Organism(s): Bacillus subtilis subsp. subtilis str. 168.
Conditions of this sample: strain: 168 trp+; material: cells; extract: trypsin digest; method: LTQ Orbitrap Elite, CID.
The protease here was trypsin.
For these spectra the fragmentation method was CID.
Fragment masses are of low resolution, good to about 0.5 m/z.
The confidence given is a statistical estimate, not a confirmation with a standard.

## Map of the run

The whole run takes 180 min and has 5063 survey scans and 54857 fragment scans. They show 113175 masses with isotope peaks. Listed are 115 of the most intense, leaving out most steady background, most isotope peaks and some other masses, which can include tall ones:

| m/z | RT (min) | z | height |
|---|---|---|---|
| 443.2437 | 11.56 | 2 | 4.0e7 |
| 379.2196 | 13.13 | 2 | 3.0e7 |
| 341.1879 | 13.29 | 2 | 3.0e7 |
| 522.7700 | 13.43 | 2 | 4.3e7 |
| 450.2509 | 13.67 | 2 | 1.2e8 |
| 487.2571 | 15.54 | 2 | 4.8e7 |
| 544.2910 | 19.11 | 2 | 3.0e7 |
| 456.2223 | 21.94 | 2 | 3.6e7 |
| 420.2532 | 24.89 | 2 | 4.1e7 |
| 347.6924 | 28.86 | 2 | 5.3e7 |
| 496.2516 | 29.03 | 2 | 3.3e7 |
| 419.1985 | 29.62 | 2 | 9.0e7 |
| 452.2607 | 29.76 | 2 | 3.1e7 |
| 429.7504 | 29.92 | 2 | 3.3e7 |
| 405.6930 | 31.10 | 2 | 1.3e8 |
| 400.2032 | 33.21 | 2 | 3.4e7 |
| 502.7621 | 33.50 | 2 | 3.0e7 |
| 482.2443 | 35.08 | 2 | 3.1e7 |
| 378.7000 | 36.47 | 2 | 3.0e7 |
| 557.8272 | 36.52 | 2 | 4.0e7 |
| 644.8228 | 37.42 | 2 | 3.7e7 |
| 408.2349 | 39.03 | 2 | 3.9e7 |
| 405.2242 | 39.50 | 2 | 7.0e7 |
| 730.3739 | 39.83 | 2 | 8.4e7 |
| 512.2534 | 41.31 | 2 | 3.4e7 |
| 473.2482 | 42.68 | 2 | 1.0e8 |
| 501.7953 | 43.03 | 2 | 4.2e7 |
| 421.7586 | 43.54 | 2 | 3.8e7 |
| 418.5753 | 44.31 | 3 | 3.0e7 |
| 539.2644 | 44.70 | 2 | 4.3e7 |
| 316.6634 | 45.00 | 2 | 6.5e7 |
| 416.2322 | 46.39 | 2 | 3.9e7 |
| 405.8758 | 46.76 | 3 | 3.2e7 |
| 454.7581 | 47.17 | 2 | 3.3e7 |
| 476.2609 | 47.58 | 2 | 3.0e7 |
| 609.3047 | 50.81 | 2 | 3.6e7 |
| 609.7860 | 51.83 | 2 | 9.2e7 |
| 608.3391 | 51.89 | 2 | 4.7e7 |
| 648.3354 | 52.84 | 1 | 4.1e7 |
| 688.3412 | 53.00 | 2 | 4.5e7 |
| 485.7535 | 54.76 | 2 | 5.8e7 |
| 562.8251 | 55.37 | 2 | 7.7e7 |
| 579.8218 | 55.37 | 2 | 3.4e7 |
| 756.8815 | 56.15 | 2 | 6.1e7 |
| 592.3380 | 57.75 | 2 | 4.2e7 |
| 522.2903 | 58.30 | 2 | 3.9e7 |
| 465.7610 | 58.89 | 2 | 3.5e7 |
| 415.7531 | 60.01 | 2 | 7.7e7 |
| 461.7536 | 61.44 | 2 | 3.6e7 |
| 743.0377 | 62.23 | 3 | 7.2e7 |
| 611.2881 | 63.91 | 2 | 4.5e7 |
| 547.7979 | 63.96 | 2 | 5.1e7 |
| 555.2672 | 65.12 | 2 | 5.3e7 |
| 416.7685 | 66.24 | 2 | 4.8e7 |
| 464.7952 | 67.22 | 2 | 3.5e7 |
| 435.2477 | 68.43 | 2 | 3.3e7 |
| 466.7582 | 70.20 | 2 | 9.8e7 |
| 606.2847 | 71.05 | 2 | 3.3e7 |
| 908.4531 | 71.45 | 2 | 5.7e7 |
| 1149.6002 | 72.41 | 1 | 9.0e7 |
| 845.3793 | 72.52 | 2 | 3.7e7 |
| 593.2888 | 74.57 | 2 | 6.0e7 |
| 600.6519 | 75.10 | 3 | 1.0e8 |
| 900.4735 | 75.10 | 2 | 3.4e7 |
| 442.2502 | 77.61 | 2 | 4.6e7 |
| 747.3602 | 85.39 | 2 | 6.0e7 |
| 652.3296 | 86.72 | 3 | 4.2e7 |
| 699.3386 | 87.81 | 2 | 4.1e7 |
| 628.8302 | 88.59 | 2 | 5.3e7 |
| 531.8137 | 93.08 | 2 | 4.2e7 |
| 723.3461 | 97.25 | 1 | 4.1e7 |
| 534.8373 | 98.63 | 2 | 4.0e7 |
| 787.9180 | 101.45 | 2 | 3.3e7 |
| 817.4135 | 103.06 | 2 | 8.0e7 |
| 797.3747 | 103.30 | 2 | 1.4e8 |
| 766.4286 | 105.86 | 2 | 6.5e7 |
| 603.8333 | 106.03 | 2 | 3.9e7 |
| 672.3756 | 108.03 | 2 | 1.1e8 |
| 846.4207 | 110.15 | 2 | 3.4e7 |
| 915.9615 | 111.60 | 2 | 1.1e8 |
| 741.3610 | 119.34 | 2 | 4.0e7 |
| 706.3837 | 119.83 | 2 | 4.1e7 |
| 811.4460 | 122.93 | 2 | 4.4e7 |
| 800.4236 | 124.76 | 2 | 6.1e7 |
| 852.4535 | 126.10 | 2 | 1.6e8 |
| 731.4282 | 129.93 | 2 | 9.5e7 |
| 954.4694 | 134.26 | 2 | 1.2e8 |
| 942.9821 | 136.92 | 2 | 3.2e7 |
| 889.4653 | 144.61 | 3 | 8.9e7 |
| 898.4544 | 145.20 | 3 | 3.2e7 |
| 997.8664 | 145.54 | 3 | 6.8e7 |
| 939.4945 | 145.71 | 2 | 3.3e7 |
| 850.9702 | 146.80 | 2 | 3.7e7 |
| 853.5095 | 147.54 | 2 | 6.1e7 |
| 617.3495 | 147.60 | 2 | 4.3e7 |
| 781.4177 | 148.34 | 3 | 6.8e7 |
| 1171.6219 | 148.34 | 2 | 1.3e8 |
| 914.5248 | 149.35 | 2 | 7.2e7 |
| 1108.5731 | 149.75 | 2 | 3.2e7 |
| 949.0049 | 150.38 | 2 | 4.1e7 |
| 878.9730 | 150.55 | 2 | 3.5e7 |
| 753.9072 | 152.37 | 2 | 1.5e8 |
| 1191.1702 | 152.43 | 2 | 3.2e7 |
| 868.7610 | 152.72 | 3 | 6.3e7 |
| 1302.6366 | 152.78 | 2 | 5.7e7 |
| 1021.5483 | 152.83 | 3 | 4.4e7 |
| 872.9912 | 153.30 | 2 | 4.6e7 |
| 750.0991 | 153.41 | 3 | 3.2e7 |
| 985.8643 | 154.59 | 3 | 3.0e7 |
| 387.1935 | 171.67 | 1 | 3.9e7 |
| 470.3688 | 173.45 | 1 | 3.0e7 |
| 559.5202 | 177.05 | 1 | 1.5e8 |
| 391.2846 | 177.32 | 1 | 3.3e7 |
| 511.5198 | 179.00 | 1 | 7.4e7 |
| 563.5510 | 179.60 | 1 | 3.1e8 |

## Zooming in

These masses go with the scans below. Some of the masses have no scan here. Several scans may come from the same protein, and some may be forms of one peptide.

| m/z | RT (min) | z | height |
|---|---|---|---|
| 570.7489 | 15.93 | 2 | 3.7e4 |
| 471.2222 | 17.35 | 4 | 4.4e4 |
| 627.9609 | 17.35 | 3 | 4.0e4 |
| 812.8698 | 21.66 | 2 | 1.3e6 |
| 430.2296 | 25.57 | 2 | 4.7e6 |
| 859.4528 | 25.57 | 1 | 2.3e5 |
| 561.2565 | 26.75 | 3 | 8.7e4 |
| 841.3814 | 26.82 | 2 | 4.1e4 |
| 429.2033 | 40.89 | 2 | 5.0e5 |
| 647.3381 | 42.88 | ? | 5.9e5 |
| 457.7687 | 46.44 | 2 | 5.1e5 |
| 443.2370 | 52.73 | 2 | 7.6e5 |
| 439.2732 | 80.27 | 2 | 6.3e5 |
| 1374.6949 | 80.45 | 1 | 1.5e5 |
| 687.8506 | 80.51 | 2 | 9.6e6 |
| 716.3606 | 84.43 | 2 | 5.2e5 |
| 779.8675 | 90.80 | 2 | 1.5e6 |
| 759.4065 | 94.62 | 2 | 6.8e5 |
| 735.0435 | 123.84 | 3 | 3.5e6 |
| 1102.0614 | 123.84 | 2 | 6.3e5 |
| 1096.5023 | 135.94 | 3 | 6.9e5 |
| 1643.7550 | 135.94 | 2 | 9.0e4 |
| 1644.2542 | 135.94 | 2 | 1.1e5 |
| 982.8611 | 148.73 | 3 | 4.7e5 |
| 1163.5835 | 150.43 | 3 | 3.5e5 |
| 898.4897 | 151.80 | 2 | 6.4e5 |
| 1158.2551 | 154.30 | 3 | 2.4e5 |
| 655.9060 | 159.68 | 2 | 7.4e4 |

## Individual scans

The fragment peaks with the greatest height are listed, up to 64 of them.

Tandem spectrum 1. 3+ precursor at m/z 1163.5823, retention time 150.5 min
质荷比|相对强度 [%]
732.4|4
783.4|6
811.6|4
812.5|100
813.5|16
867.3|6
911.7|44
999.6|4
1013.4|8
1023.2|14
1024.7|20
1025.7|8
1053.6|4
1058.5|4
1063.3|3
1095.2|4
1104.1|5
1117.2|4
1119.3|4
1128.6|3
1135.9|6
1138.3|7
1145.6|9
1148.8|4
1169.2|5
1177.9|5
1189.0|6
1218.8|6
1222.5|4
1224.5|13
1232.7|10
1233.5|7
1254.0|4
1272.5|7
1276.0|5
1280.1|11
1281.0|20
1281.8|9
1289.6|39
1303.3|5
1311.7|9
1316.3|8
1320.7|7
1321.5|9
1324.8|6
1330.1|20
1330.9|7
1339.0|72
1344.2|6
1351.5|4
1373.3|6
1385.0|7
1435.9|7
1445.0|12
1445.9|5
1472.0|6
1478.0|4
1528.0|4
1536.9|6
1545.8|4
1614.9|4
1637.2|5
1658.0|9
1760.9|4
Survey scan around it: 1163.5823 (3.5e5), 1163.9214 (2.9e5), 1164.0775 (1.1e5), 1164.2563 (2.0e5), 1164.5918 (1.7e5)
ID: no peptide assigned

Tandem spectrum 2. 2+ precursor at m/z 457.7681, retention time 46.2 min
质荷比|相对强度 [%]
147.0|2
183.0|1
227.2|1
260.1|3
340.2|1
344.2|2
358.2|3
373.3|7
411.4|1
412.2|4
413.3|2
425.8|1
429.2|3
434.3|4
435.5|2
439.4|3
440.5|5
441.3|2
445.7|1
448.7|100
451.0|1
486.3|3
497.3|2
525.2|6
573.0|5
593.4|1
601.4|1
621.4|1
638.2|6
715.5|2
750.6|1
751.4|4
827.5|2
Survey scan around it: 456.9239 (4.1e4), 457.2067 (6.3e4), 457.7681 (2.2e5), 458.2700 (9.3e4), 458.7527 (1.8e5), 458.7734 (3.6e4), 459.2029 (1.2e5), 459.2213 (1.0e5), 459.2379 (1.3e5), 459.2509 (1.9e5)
ID: QANDILLK (firm)
Source protein: Adenylosuccinate lyase (purB, P12047)
Identified fragments:
mz,ion
448.7,precursor-18(2+)
373.3,y(3)
638.2,b(6)-17
525.2,b(5)-17
751.4,b(7)-17
412.2,b(4)-17
260.1,y(2)
486.3,y(4)
358.2,y(6)(2+)
429.2,b(4)
147.0,y(1)

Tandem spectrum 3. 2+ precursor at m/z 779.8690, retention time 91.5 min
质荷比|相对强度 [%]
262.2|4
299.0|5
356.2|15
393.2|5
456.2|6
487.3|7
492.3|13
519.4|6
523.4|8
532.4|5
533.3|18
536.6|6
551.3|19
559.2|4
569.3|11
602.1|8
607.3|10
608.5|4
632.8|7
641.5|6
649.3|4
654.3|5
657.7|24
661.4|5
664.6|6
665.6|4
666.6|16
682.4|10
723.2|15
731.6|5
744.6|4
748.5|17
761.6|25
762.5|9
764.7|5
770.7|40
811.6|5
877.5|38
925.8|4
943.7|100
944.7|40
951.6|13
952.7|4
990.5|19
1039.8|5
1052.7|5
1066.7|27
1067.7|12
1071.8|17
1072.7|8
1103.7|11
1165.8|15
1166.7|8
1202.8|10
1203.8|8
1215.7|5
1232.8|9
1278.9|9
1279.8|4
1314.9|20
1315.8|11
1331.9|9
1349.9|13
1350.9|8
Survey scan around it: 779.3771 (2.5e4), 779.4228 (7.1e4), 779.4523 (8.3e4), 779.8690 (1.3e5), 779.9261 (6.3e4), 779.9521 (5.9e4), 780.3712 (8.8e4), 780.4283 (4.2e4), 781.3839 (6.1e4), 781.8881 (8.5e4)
ID: YYELIESEELDR (firm)
Source protein: Tryptophan--tRNA ligase (trpS, P21656)
Identified fragments:
mz,ion
770.7,precursor-18(2+)
877.5,y(7)
990.5,y(8)
551.3,b(4)-18
748.5,y(6)
1103.7,y(9)
569.3,b(4)
682.4,b(5)
1232.8,y(10)
456.2,b(3)
664.6,b(5)-18
811.6,b(6)
1215.7,y(10)-17
532.4,y(4)
661.4,y(5)

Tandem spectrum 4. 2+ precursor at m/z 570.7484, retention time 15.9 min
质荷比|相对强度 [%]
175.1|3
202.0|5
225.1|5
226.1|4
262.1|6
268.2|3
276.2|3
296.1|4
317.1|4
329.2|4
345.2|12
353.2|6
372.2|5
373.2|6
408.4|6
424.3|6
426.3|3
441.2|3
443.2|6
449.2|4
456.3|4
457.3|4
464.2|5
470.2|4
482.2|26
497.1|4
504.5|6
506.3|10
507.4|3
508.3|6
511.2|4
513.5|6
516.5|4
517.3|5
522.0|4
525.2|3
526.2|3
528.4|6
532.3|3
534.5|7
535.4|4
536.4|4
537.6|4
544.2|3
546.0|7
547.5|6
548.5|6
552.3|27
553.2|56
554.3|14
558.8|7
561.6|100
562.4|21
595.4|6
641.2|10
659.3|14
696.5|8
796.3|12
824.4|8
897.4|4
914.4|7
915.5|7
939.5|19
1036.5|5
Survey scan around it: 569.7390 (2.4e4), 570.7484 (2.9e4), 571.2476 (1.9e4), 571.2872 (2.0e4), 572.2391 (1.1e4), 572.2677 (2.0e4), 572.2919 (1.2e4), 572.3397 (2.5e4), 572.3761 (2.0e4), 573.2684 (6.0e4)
ID: NSDQTIHPND (firm)
Source protein: Fumarate hydratase class II (fumC, P07343)
Identified fragments:
mz,ion
561.6,precursor-18(2+)
482.2,y(4)
939.5,y(8)
659.3,b(6)
345.2,y(3)
796.3,b(7)
641.2,b(6)-18
824.4,y(7)
595.4,y(5)
202.0,b(2)
464.2,y(4)-18
317.1,b(3)

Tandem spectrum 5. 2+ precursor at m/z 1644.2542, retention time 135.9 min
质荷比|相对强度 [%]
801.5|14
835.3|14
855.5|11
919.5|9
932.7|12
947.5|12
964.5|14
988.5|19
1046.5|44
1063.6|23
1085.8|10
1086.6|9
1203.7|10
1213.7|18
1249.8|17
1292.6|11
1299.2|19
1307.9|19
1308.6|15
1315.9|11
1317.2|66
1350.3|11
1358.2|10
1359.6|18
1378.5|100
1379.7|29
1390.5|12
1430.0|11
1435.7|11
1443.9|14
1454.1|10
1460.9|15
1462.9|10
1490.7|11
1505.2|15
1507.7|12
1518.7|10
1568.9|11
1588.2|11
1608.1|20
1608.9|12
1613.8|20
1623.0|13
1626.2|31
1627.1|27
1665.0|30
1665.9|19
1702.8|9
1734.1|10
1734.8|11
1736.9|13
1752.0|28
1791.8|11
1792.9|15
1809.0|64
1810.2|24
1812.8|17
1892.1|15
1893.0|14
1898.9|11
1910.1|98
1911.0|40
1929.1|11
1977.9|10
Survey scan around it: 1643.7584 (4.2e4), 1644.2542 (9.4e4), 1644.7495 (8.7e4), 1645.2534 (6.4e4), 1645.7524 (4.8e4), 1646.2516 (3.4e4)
ID: YDDNFPLVVWQTGSGTQSN[Deamidated]MNMNEVVANR (fair) or YDDNFPLVVWQTGSGTQSNMNMNEVVANR picked at isotope +1 (speculative) or YDDNFPLVVWQTGSGTQSNMN[Deamidated]MNEVVANR (speculative) or YDDNFPLVVWQTGSGTQ[Deamidated]SNMNMNEVVANR (speculative)
A deamidated peptide is hard to tell from a heavier isotope of the unmodified one.
Source protein: Fumarate hydratase class II (fumC, P07343)
Identified fragments for the first candidate:
mz,ion
1317.2,y(24)(2+)
1046.5,y(9)
1063.6,b(9)
1249.8,b(10)
1792.9,y(17)-17
1460.9,b(12)-18
964.5,b(8)
801.5,y(7)
1623.0,b(14)
1507.7,y(13)
947.5,b(8)-17
932.7,y(8)
1490.7,y(13)-17
1292.6,y(11)
1977.9,b(18)-18
1518.7,b(13)-17

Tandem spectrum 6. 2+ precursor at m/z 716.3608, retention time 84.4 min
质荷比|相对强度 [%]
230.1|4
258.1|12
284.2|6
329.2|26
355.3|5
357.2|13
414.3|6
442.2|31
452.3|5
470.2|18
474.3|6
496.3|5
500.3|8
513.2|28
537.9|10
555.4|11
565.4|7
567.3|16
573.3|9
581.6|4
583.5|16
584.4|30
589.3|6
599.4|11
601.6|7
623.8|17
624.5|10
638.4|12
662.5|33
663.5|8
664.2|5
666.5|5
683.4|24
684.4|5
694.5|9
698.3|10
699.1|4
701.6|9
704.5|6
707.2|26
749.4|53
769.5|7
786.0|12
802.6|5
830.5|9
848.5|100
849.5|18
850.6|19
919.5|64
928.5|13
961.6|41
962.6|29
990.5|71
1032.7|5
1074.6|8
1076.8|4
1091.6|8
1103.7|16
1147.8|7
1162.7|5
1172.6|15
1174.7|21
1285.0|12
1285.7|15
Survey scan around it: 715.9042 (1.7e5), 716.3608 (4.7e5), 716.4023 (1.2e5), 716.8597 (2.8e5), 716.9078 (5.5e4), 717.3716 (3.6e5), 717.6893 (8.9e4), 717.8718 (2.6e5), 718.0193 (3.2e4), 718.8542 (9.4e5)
ID: [Carbamidomethyl]-AEAIAAVC[Carbamidomethyl]DDVLK (tentative) or AE[Carbamidomethyl]AIAAVC[Carbamidomethyl]DDVLK (speculative)
The peaks do not settle the modification site.
Source protein: Fumarate hydratase class II (fumC, P07343), if the peptide is right
Identified fragments for the first candidate:
mz,ion
848.5,y(7)
990.5,y(9)
919.5,y(8)
749.4,y(6)
442.2,b(4)
584.4,b(6)
513.2,b(5)
329.2,b(3)
683.4,b(7)
1174.7,y(11)
849.5,y(7)+i
1103.7,y(10)
1285.7,b(12)
1172.6,b(11)
258.1,b(2)
830.5,y(7)-18
474.3,y(4)
414.3,a(4)
589.3,y(5)
684.4,b(7)+i
230.1,a(2)

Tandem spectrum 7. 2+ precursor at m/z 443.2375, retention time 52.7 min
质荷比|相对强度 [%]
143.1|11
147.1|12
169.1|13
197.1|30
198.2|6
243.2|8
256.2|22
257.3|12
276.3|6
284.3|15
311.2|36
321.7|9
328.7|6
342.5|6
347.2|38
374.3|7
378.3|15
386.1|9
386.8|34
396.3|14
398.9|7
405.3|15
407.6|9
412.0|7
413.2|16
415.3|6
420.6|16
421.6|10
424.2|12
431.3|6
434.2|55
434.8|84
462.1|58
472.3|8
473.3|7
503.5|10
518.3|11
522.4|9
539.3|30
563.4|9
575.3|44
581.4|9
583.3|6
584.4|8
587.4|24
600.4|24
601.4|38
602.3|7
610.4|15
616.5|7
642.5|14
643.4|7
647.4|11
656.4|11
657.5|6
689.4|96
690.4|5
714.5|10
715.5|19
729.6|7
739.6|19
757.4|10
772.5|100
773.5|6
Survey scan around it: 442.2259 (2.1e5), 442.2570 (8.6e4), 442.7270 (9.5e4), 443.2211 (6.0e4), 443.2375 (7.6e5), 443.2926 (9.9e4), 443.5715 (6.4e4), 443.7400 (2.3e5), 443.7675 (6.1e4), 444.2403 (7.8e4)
ID: unidentified

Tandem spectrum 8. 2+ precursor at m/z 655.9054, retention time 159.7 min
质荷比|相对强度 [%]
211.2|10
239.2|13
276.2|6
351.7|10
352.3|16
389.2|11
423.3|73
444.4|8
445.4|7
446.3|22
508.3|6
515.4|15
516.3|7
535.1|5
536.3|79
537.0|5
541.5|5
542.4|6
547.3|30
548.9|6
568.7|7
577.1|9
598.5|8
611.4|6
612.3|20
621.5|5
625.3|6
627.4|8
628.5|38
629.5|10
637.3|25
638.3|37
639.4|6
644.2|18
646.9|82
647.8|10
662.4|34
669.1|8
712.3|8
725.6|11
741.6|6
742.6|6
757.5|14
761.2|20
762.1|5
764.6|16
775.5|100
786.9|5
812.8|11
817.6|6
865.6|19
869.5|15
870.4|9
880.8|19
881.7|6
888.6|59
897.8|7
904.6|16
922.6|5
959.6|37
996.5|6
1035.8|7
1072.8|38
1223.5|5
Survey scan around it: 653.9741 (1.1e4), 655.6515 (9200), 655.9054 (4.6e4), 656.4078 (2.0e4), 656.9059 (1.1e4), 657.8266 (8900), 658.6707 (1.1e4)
ID: [Delta:H(2)C(2)]-VLLALIDTGLTR (good)
Source protein: Adenylosuccinate lyase (purB, P12047)
Identified fragments:
mz,ion
775.5,y(7)
646.9,precursor-18(2+)
536.3,b(5)
423.3,b(4)
888.6,y(8)
1072.8,y(10)
959.6,y(9)
662.4,y(6)
547.3,y(5)
446.3,y(4)
865.6,b(8)
904.6,b(9)-18
352.3,b(3)
764.6,b(7)
757.5,y(7)-18
239.2,b(2)
389.2,y(3)
211.2,a(2)
1035.8,b(10)
276.2,y(2)
621.5,a(6)
922.6,b(9)
537.0,y(10)(2+)

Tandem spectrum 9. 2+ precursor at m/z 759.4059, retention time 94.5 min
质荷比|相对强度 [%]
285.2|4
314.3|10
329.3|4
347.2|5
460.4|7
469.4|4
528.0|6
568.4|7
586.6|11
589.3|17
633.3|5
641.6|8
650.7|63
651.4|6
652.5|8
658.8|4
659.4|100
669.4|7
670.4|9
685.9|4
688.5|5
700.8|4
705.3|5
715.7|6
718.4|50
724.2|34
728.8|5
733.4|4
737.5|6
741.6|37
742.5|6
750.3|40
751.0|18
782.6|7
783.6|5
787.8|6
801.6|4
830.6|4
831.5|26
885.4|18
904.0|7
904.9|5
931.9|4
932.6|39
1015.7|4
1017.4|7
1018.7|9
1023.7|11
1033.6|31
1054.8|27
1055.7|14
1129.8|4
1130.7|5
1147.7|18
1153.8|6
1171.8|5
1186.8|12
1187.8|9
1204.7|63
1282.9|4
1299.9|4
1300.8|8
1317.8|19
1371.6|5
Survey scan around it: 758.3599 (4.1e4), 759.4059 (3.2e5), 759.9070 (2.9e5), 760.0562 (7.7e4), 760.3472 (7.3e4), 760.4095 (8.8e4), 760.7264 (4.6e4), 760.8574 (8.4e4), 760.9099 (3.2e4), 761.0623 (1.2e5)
ID: SILGNTTIEELEAK (firm)
Source protein: Tryptophan--tRNA ligase (trpS, P21656)
Identified fragments:
mz,ion
659.4,y(12)(2+)
650.7,y(12)-18(2+)
1204.7,y(11)
718.4,y(6)
750.3,precursor-18(2+)
932.6,y(8)
1033.6,y(9)
831.5,y(7)
1317.8,y(12)
1147.7,y(10)
589.3,y(5)
1186.8,y(11)-18
586.6,b(6)
314.3,b(3)
670.4,b(7)-17
1187.8,y(11)-18+i
1300.8,b(12)
669.4,b(7)-18
568.4,b(6)-18
460.4,y(4)
782.6,b(8)-18
1153.8,b(11)-18
1130.7,y(10)-17
347.2,y(3)
1171.8,b(11)
1282.9,b(12)-18
329.3,y(3)-18
1299.9,y(12)-18
1015.7,y(9)-18
1129.8,y(10)-18

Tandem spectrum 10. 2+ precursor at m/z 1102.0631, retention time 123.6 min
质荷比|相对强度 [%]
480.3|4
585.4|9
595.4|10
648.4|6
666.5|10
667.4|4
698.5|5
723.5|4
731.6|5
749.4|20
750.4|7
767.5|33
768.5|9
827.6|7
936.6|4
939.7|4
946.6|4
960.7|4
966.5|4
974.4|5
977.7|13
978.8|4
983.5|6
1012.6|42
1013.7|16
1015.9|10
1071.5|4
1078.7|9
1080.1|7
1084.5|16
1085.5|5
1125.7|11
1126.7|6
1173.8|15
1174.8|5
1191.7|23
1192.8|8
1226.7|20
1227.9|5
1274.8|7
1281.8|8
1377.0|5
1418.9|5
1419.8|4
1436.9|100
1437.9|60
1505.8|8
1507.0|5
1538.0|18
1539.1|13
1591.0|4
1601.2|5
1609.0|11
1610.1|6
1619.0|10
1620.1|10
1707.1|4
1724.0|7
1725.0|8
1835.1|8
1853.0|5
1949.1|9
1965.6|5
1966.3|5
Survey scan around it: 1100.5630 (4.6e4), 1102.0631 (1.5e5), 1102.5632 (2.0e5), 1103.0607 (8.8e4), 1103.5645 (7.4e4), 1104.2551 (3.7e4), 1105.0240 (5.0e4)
ID: THLQDATPLTLGQEISGWVH (firm)
Source protein: Fumarate hydratase class II (fumC, P07343)
Identified fragments:
mz,ion
1436.9,y(13)
1437.9,y(13)+i
1012.6,y(9)
767.5,b(7)
1191.7,b(11)
1226.7,y(11)
749.4,b(7)-18
1538.0,y(14)
1013.7,y(9)+i
1173.8,b(11)-18
977.7,b(9)
1539.1,y(14)+i
1609.0,y(15)
1125.7,y(10)
1620.1,b(15)+i
666.5,b(6)
595.4,b(5)
1619.0,b(15)
1949.1,b(18)
1078.7,b(10)
768.5,b(7)+i
585.4,y(5)
1835.1,y(17)-17
1725.0,y(16)+i
1192.8,b(11)+i
1505.8,b(14)
1724.0,y(16)
827.6,y(7)
1126.7,y(10)+i
648.4,b(6)-18
1610.1,y(15)+i
1227.9,y(11)+i
698.5,y(6)
1377.0,b(13)
1418.9,y(13)-18
667.4,b(6)+i
978.8,b(9)+i
960.7,b(9)-17
1707.1,y(16)-17

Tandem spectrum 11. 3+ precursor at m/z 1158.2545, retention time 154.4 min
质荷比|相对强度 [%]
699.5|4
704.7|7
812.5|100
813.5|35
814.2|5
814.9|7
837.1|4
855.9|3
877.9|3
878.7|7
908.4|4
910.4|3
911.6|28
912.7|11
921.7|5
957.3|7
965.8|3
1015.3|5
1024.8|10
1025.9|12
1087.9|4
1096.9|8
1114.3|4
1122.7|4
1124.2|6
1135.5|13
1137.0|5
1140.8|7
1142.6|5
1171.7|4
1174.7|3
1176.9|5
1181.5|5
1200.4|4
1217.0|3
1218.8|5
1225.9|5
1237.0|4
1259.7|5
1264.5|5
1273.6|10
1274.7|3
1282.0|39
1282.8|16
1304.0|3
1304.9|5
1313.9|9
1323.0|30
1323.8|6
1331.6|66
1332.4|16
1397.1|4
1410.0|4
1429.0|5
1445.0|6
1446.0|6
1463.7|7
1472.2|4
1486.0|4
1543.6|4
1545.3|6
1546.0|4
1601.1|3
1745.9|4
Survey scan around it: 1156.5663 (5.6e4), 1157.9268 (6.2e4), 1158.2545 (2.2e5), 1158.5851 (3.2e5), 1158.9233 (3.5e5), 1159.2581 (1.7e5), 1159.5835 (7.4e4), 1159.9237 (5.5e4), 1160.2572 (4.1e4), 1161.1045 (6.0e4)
ID: not identified

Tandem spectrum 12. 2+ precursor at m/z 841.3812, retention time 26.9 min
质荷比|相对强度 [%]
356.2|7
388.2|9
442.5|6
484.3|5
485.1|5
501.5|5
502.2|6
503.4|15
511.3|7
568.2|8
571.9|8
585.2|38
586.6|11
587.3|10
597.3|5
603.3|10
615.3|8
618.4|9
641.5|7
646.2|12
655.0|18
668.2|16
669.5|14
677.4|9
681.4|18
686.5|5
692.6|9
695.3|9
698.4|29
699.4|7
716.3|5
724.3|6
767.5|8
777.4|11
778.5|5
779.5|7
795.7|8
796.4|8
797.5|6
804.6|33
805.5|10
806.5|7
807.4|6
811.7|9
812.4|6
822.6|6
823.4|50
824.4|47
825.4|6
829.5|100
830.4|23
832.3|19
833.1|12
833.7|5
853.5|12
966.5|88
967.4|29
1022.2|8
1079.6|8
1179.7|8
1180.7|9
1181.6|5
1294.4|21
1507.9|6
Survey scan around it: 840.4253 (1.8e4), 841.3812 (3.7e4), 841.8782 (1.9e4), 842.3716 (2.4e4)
ID: [Carbamidomethyl]-NSDQTIHPNDDVNR (tentative) or NSD[Carbamidomethyl]QTIHPNDDVNR (speculative)
The peaks do not settle the modification site.
Source protein: Fumarate hydratase class II (fumC, P07343), if the peptide is right
Identified fragments for the first candidate:
mz,ion
829.5,y(7)
966.5,y(8)
585.2,b(5)-18
698.4,b(6)-18
967.4,y(8)+i
830.4,y(7)+i
832.3,precursor-18(2+)
655.0,y(11)(2+)
503.4,y(4)
853.5,b(7)
603.3,b(5)
1180.7,y(10)
618.4,y(5)
388.2,y(3)
1079.6,y(9)
1179.7,b(10)
356.2,b(3)-18
812.4,y(7)-17
1507.9,b(13)
502.2,b(4)
484.3,b(4)-18
716.3,b(6)
1181.6,y(10)+i

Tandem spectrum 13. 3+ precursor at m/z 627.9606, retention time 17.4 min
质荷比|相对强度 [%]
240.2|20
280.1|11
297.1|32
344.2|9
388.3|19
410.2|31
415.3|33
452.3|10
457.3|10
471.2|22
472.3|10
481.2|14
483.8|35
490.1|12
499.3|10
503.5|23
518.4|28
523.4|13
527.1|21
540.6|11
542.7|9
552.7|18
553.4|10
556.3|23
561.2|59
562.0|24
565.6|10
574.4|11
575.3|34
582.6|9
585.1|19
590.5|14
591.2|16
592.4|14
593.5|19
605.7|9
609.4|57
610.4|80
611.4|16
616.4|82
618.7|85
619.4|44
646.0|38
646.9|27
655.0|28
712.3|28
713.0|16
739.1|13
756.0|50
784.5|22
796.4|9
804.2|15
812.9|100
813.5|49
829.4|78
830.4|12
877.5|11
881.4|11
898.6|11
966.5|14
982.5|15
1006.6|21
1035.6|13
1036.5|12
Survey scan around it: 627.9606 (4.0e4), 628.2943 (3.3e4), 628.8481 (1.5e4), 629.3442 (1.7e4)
ID: EKNSDQTIHPNDDVNR (firm)
Source protein: Fumarate hydratase class II (fumC, P07343)
Identified fragments:
mz,ion
812.9,y(14)(2+)
618.7,y(5)
829.4,y(7)
756.0,y(13)(2+)
483.8,y(8)(2+)
655.0,y(11)(2+)
503.5,y(4)
388.3,y(3)
591.2,y(10)(2+)
966.5,y(8)
830.4,y(7)+i
574.4,b(5)
540.6,y(9)(2+)
542.7,y(14)(3+)

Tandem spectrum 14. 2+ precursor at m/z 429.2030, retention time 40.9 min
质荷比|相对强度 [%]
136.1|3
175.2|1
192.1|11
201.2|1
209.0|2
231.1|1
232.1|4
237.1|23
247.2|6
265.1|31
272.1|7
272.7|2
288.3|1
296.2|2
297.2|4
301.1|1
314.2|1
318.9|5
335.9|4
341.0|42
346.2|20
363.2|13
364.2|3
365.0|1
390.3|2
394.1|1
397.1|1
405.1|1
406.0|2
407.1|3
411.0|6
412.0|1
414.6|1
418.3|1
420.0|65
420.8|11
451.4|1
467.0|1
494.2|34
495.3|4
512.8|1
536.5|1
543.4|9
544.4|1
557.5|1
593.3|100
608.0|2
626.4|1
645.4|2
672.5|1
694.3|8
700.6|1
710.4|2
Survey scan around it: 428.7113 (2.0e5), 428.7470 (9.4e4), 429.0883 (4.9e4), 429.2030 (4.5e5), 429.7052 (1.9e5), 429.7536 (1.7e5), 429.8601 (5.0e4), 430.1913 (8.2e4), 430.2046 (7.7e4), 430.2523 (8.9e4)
ID: YTVMMGR (firm)
Source protein: Adenylosuccinate lyase (purB, P12047)
Identified fragments:
mz,ion
593.3,y(5)
420.0,precursor-18(2+)
494.2,y(4)
265.1,b(2)
237.1,a(2)
346.2,b(3)-18 or y(3)-17
363.2,y(3)
694.3,y(6)
247.2,b(2)-18
297.2,y(5)(2+)
232.1,y(2)
495.3,b(4)
364.2,b(3)

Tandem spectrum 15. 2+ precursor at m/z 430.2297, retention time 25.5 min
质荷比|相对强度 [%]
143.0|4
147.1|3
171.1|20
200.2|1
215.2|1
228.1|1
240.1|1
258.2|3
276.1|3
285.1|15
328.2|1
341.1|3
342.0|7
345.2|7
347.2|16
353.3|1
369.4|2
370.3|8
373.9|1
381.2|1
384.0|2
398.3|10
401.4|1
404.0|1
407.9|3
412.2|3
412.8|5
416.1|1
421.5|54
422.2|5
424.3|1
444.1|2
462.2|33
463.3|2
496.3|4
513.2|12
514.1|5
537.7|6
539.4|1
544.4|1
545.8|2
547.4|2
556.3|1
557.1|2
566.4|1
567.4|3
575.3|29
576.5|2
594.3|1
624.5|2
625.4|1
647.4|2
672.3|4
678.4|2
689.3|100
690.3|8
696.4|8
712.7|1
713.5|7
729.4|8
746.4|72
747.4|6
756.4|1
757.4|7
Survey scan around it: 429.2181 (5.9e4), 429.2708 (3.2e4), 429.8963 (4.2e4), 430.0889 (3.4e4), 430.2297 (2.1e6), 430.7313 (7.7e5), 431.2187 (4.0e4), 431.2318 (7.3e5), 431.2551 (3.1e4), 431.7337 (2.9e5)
ID: LGNLDAEK (firm)
Source protein: Fumarate hydratase class II (fumC, P07343)
Identified fragments:
mz,ion
689.3,y(6)
746.4,y(7)
421.5,precursor-18(2+)
462.2,y(4)
575.3,y(5)
171.1,b(2)
347.2,y(3)
285.1,b(3)
513.2,b(5)
398.3,b(4)
696.4,b(7)-17
690.3,y(6)+i
713.5,b(7)
345.2,y(6)(2+)
747.4,y(7)+i
514.1,b(5)+i
672.3,y(6)-17
496.3,b(5)-17
143.0,a(2)
147.1,y(1)
276.1,y(2)
567.4,b(6)-17
258.2,y(2)-18
576.5,y(5)+i
463.3,y(4)+i

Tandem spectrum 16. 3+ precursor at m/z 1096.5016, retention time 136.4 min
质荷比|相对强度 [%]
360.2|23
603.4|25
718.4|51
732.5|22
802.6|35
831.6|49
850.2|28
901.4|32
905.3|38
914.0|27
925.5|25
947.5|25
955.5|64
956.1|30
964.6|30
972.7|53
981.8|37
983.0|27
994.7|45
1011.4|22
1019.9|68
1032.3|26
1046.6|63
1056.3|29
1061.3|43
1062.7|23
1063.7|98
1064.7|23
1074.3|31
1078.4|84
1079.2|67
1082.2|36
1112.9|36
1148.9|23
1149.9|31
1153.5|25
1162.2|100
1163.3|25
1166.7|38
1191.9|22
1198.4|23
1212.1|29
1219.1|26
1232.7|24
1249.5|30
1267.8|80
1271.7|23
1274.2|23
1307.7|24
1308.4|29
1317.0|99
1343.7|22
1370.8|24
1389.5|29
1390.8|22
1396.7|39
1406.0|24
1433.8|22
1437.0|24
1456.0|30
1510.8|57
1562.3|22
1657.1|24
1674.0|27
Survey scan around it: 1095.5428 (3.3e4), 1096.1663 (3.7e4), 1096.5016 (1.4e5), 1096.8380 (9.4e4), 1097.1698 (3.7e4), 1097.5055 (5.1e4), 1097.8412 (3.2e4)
ID: YDDNFPLVVWQTGSGTQSNMNMNEVVANR picked at isotope +1 (speculative) or YDDNFPLVVWQTGSGTQ[Deamidated]SNMNMNEVVANR (speculative) or YDDNFPLVVWQTGSGTQSN[Deamidated]MNMNEVVANR (speculative) or YDDNFPLVVWQ[Deamidated]TGSGTQSNMNMNEVVANR (speculative)
Source protein: Fumarate hydratase class II (fumC, P07343), if the peptide is right
Identified fragments for the first candidate:
mz,ion
1162.2,y(21)(2+)
1317.0,y(24)(2+)
1063.7,b(9)
1019.9,y(19)(2+)
1046.6,y(9)
831.6,b(15)-18(2+)
905.3,y(17)(2+)
1112.9,y(20)(2+)
1249.5,b(10)
964.6,b(8)
1212.1,y(22)(2+)
947.5,b(8)-17
1307.7,y(24)-18(2+)
1064.7,b(9)+i
360.2,y(3)
1562.3,y(28)(2+)

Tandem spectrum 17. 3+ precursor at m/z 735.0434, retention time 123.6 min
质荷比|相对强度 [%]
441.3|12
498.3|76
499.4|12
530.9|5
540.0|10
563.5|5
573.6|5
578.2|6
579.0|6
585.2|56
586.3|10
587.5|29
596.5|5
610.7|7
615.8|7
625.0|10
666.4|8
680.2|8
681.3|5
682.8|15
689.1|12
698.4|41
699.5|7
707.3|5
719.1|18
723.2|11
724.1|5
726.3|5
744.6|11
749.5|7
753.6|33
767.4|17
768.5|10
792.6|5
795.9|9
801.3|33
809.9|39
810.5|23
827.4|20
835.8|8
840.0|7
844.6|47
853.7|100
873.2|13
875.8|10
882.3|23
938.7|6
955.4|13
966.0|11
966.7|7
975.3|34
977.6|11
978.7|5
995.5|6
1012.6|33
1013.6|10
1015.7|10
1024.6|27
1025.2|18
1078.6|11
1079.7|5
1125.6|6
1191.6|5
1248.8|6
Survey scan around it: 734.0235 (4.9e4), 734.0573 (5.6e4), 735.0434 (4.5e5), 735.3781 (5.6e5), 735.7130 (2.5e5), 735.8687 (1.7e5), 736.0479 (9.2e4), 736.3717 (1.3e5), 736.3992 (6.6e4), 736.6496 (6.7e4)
The same neutral mass as scan 10, in a different charge state and at about the same time. The peaks in common include that scan's b(9), b(10), b(11), y(5), y(6), y(7), y(9) and y(10).
ID: THLQDATPLTLGQEISGWVH (firm)
Source protein: Fumarate hydratase class II (fumC, P07343)
Identified fragments:
mz,ion
853.7,b(16)(2+)
498.3,y(4)
585.2,y(5)
844.6,b(16)-18(2+)
698.4,y(6)
809.9,b(15)(2+)
975.3,b(18)(2+)
1012.6,y(9)
753.6,b(14)(2+)
587.5,b(11)-18(2+)
1024.6,b(19)(2+)
882.3,b(17)(2+)
827.4,y(7)
719.1,y(13)(2+)
767.4,b(7)
873.2,b(17)-18(2+)
955.4,y(8)
499.4,y(4)+i
441.3,y(3)
689.1,b(13)(2+)
977.6,b(9)
744.6,b(14)-18(2+)
966.0,b(18)-18(2+)
1078.6,b(10)
586.3,y(5)+i
625.0,b(12)(2+)
768.5,b(7)+i
1015.7,b(19)-18(2+)
1013.6,y(9)+i
540.0,b(10)(2+)
795.9,y(15)-18(2+)
666.4,b(6)
699.5,y(6)+i
1125.6,y(10)
995.5,y(9)-17
578.2,b(5)-17
1248.8,b(12)
530.9,b(10)-18(2+)
978.7,b(9)+i
563.5,y(10)(2+)
596.5,b(11)(2+)
1191.6,b(11)
1079.7,b(10)+i

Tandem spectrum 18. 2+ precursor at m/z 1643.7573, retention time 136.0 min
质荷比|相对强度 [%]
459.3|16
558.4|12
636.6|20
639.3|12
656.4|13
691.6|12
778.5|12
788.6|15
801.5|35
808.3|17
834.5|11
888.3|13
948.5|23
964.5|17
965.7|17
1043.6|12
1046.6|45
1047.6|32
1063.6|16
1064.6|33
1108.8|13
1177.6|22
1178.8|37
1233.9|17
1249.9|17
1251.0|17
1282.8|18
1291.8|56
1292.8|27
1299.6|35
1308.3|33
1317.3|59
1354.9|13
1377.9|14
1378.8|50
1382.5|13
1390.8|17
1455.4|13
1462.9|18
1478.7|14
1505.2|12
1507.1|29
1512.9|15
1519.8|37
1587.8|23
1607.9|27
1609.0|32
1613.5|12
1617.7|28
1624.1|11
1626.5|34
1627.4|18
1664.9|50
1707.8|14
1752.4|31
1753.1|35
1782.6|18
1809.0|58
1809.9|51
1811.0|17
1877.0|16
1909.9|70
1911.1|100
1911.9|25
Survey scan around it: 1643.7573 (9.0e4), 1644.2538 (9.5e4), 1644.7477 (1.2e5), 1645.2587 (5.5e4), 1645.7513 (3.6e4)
ID: YDDNFPLVVWQTGSGTQSNMNMNEVVANR (good)
Source protein: Fumarate hydratase class II (fumC, P07343)
Identified fragments:
mz,ion
1909.9,y(18)
1809.0,y(17)
1291.8,y(11)
1809.9,y(17)+i
1378.8,y(12)
1664.9,y(15)
1046.6,y(9)
801.5,y(7)
1609.0,y(14)+i
1047.6,y(9)+i
1292.8,y(11)+i
1607.9,y(14)
1177.6,y(10)
964.5,b(8)
1249.9,b(10)
1063.6,b(9)
459.3,y(4)
1377.9,b(11)
1478.7,b(12)
558.4,y(5)

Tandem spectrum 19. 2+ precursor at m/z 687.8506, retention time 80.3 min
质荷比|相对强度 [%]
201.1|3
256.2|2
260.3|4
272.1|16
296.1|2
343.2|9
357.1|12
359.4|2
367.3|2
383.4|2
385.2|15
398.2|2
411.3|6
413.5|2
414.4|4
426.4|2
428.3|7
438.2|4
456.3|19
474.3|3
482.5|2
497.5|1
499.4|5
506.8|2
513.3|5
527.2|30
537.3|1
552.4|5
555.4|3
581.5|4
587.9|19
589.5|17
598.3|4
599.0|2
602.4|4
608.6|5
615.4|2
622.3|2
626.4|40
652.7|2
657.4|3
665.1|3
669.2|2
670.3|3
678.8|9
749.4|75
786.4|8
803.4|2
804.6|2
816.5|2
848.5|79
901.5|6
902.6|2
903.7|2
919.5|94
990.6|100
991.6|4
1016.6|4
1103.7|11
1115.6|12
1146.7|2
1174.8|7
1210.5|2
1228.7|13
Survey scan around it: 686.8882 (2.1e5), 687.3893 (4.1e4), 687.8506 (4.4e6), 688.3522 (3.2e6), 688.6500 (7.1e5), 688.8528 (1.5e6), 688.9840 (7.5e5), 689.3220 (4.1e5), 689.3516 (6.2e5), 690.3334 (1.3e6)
ID: AEAIAAVC[Carbamidomethyl]DDVLK (firm)
Source protein: Fumarate hydratase class II (fumC, P07343)
Identified fragments:
mz,ion
990.6,y(9)
919.5,y(8)
848.5,y(7)
749.4,y(6)
626.4,b(7)
527.2,b(6)
587.9,y(11)(2+)
456.3,b(5)
589.5,y(5)
272.1,b(3)
385.2,b(4)
1228.7,b(12)
1115.6,b(11)
357.1,a(4)
1103.7,y(10)
678.8,precursor-18(2+)
786.4,b(8)
428.3,a(5)
1174.8,y(11)
552.4,y(10)(2+)
499.4,a(6)
260.3,y(2)
438.2,b(5)-18
991.6,y(9)+i
1016.6,b(10)
474.3,y(4)
201.1,b(2)
1210.5,b(12)-18
367.3,b(4)-18

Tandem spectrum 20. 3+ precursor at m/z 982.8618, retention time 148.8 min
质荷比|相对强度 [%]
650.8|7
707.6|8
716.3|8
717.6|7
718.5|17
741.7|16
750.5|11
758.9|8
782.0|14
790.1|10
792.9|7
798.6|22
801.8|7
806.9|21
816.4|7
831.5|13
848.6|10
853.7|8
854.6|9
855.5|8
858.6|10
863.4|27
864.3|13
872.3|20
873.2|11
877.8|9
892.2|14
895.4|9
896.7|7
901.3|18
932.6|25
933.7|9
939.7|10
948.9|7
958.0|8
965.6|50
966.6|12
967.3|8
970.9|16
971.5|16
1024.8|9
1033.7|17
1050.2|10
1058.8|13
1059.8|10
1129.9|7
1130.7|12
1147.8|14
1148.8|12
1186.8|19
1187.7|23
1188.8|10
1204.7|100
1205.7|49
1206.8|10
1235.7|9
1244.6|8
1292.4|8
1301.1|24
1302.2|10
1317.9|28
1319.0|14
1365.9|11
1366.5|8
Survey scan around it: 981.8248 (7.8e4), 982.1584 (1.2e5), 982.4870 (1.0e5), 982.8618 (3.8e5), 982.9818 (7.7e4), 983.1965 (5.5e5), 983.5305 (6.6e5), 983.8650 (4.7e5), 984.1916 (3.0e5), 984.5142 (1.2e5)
Relative to scan 9, the neutral mass is about 1428.77 Da heavier. Recurring here: that scan's y(6), y(7), y(8), y(9), y(10), y(11) and y(12).
ID: ENKPGVSNLLTIYSILGNTTIEELEAK (good)
Source protein: Tryptophan--tRNA ligase (trpS, P21656)
Identified fragments:
mz,ion
1204.7,y(11)
1205.7,y(11)+i
1317.9,y(12)
932.6,y(8)
1301.1,b(24)(2+)
1187.7,y(11)-17
798.6,a(8)
872.3,b(16)(2+)
1186.8,y(11)-18
1033.7,y(9)
718.5,y(6)
1319.0,y(12)+i
1147.8,y(10)
1058.8,b(20)(2+)
831.5,y(7)
1148.8,y(10)+i
1130.7,y(10)-17
1188.8,y(11)-17+i
933.7,y(8)+i
1244.6,b(23)(2+)
958.0,b(18)(2+)
716.3,y(13)(2+)

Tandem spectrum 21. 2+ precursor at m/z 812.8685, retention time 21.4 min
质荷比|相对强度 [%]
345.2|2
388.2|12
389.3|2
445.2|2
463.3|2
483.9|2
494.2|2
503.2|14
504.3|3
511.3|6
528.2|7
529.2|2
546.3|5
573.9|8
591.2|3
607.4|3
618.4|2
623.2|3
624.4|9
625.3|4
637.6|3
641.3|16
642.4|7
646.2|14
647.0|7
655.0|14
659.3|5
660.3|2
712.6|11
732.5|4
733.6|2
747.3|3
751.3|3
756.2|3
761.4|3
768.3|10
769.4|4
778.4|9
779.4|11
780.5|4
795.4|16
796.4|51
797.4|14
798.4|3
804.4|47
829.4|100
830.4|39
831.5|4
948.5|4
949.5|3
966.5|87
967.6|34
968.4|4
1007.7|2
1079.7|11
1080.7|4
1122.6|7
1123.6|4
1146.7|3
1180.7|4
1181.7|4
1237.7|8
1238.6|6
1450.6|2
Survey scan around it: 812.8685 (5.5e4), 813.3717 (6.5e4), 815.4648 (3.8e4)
Compared with scan 13, the neutral mass is about 257.14 Da lighter. Recurring here: that scan's y(3), y(4), y(5), y(7), y(8), y(8)(2+) and y(11)(2+).
ID: NSDQTIHPNDDVNR (firm)
Source protein: Fumarate hydratase class II (fumC, P07343)
Identified fragments:
mz,ion
829.4,y(7)
966.5,y(8)
796.4,b(7)
830.4,y(7)+i
967.6,y(8)+i
641.3,b(6)-18
797.4,b(7)+i
503.2,y(4)
655.0,y(11)(2+)
388.2,y(3)
1079.7,y(9)
779.4,b(7)-17
712.6,y(12)(2+)
768.3,a(7)
778.4,b(7)-18
1237.7,b(11)
1122.6,b(10)
528.2,b(5)-18
1238.6,b(11)+i
659.3,b(6)
546.3,b(5)
1123.6,b(10)+i
1180.7,y(10)
948.5,y(8)-18
780.5,b(7)-17+i
732.5,y(6)
1080.7,y(9)+i
1181.7,y(10)+i
504.3,y(4)+i
618.4,y(5)
483.9,y(8)(2+)
389.3,y(3)+i
445.2,b(4)
733.6,y(6)+i
1450.6,b(13)
660.3,b(6)+i

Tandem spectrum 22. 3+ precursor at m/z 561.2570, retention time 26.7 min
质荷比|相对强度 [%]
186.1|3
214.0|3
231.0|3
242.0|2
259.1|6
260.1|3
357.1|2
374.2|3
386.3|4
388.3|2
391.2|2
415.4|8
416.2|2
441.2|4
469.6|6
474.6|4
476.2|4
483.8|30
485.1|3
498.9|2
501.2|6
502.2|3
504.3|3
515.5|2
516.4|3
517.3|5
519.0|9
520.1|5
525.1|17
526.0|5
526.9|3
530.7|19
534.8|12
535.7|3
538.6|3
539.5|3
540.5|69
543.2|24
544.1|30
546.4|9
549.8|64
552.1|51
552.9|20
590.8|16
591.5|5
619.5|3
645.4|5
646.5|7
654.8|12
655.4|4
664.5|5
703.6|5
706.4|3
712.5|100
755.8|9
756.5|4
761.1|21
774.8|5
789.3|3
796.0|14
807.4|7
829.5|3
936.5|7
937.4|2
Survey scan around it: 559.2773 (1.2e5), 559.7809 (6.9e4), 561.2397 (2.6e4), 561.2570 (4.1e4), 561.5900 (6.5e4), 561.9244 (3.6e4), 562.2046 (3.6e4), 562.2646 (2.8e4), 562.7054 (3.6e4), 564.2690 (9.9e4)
Against scan 21, this peptide measures about 57.03 Da heavier. Shared peaks include that scan's y(7), y(8)(2+), y(11)(2+) and y(12)(2+).
ID: [Carbamidomethyl]-NSDQTIHPNDDVNR (fair)
Source protein: Fumarate hydratase class II (fumC, P07343), if the peptide is right
Identified fragments:
mz,ion
712.5,y(12)(2+)
540.5,y(9)(2+)
483.8,y(8)(2+)
654.8,y(11)(2+)
755.8,y(13)(2+)
415.4,y(7)(2+)
259.1,b(2)
829.5,y(7)
374.2,b(3)
357.1,b(3)-17

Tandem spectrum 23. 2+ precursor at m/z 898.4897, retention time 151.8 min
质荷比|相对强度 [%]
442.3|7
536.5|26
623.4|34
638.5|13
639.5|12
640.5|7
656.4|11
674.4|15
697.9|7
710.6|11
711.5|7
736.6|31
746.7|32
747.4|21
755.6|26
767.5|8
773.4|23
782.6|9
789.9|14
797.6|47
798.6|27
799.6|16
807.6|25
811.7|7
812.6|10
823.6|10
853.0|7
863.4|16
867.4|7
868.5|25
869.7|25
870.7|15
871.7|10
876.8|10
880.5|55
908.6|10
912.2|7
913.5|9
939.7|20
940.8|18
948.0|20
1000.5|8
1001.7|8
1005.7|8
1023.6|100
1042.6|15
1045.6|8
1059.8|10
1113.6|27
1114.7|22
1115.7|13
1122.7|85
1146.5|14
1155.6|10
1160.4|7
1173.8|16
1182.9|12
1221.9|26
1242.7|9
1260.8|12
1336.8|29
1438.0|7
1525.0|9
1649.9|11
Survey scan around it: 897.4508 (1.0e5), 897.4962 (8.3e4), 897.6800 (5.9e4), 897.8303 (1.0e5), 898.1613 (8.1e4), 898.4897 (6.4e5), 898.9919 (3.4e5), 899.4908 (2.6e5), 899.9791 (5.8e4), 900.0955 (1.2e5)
ID: GLTSTDVVDTALSYLLK (firm)
Source protein: Adenylosuccinate lyase (purB, P12047)
Identified fragments:
mz,ion
1023.6,y(9)
1122.7,y(10)
623.4,y(5)
736.6,y(6)
1336.8,y(12)
536.5,y(4)
755.6,b(8)-18
1221.9,y(11)
807.6,y(7)
773.4,b(8)
1173.8,b(12)
674.4,b(7)
1042.6,b(11)-18
1260.8,b(13)
656.4,b(7)-18
1649.9,b(16)
1155.6,b(12)-18
908.6,y(8)
1242.7,b(13)-18
1525.0,y(14)
1005.7,y(9)-18
442.3,b(5)-18
1438.0,y(13)

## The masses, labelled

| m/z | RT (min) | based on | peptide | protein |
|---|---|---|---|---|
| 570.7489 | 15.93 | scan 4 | NSDQTIHPND | fumC |
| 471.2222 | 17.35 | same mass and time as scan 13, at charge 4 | EKNSDQTIHPNDDVNR | fumC |
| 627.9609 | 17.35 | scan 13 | EKNSDQTIHPNDDVNR | fumC |
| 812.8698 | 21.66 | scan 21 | NSDQTIHPNDDVNR | fumC |
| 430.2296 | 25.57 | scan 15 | LGNLDAEK | fumC |
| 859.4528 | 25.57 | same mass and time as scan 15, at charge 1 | LGNLDAEK | fumC |
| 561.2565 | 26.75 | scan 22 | [Carbamidomethyl]-NSDQTIHPNDDVNR (uncertain) | fumC, if the peptide is right |
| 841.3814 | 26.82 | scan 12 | [Carbamidomethyl]-NSDQTIHPNDDVNR (uncertain) | fumC, if the peptide is right |
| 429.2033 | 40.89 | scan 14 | YTVMMGR | purB |
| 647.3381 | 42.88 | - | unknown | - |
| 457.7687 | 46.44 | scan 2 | QANDILLK | purB |
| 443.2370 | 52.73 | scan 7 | unknown | - |
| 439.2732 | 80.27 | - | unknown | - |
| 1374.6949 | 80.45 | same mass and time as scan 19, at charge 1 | AEAIAAVC[Carbamidomethyl]DDVLK | fumC |
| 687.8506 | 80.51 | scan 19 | AEAIAAVC[Carbamidomethyl]DDVLK | fumC |
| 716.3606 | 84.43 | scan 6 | [Carbamidomethyl]-AEAIAAVC[Carbamidomethyl]DDVLK (uncertain) | fumC, if the peptide is right |
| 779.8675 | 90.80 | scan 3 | YYELIESEELDR | trpS |
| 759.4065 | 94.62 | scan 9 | SILGNTTIEELEAK | trpS |
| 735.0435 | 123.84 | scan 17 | THLQDATPLTLGQEISGWVH | fumC |
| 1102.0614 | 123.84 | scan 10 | THLQDATPLTLGQEISGWVH | fumC |
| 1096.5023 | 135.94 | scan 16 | YDDNFPLVVWQTGSGTQSNMNMNEVVANR picked at isotope +1 (only a guess) | fumC, if the peptide is right |
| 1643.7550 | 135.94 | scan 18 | YDDNFPLVVWQTGSGTQSNMNMNEVVANR | fumC |
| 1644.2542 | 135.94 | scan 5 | YDDNFPLVVWQTGSGTQSN[Deamidated]MNMNEVVANR (uncertain) | fumC |
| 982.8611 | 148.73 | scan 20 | ENKPGVSNLLTIYSILGNTTIEELEAK | trpS |
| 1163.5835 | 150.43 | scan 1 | unknown | - |
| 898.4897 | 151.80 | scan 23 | GLTSTDVVDTALSYLLK | purB |
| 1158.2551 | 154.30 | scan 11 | unknown | - |
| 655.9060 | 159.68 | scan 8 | [Delta:H(2)C(2)]-VLLALIDTGLTR | purB |

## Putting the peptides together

- Scans 2, 8, 14 and 23: 4 peptides of Adenylosuccinate lyase (purB, P12047). These scans cover residues 91-115, 133-139 and 357-368 of its 431 residues.
- Scans 3, 9 and 20: 3 peptides of Tryptophan--tRNA ligase (trpS, P21656). These scans cover residues 234-260 and 288-299 of its 330 residues.
- Scans 4, 5, 10, 13, 15, 17, 18, 19 and 21: 7 peptides of Fumarate hydratase class II (fumC, P07343). These scans cover residues 61-81, 84-112, 119-134 and 185-204 of its 462 residues. Scans 6, 12, 16 and 22 may belong here too.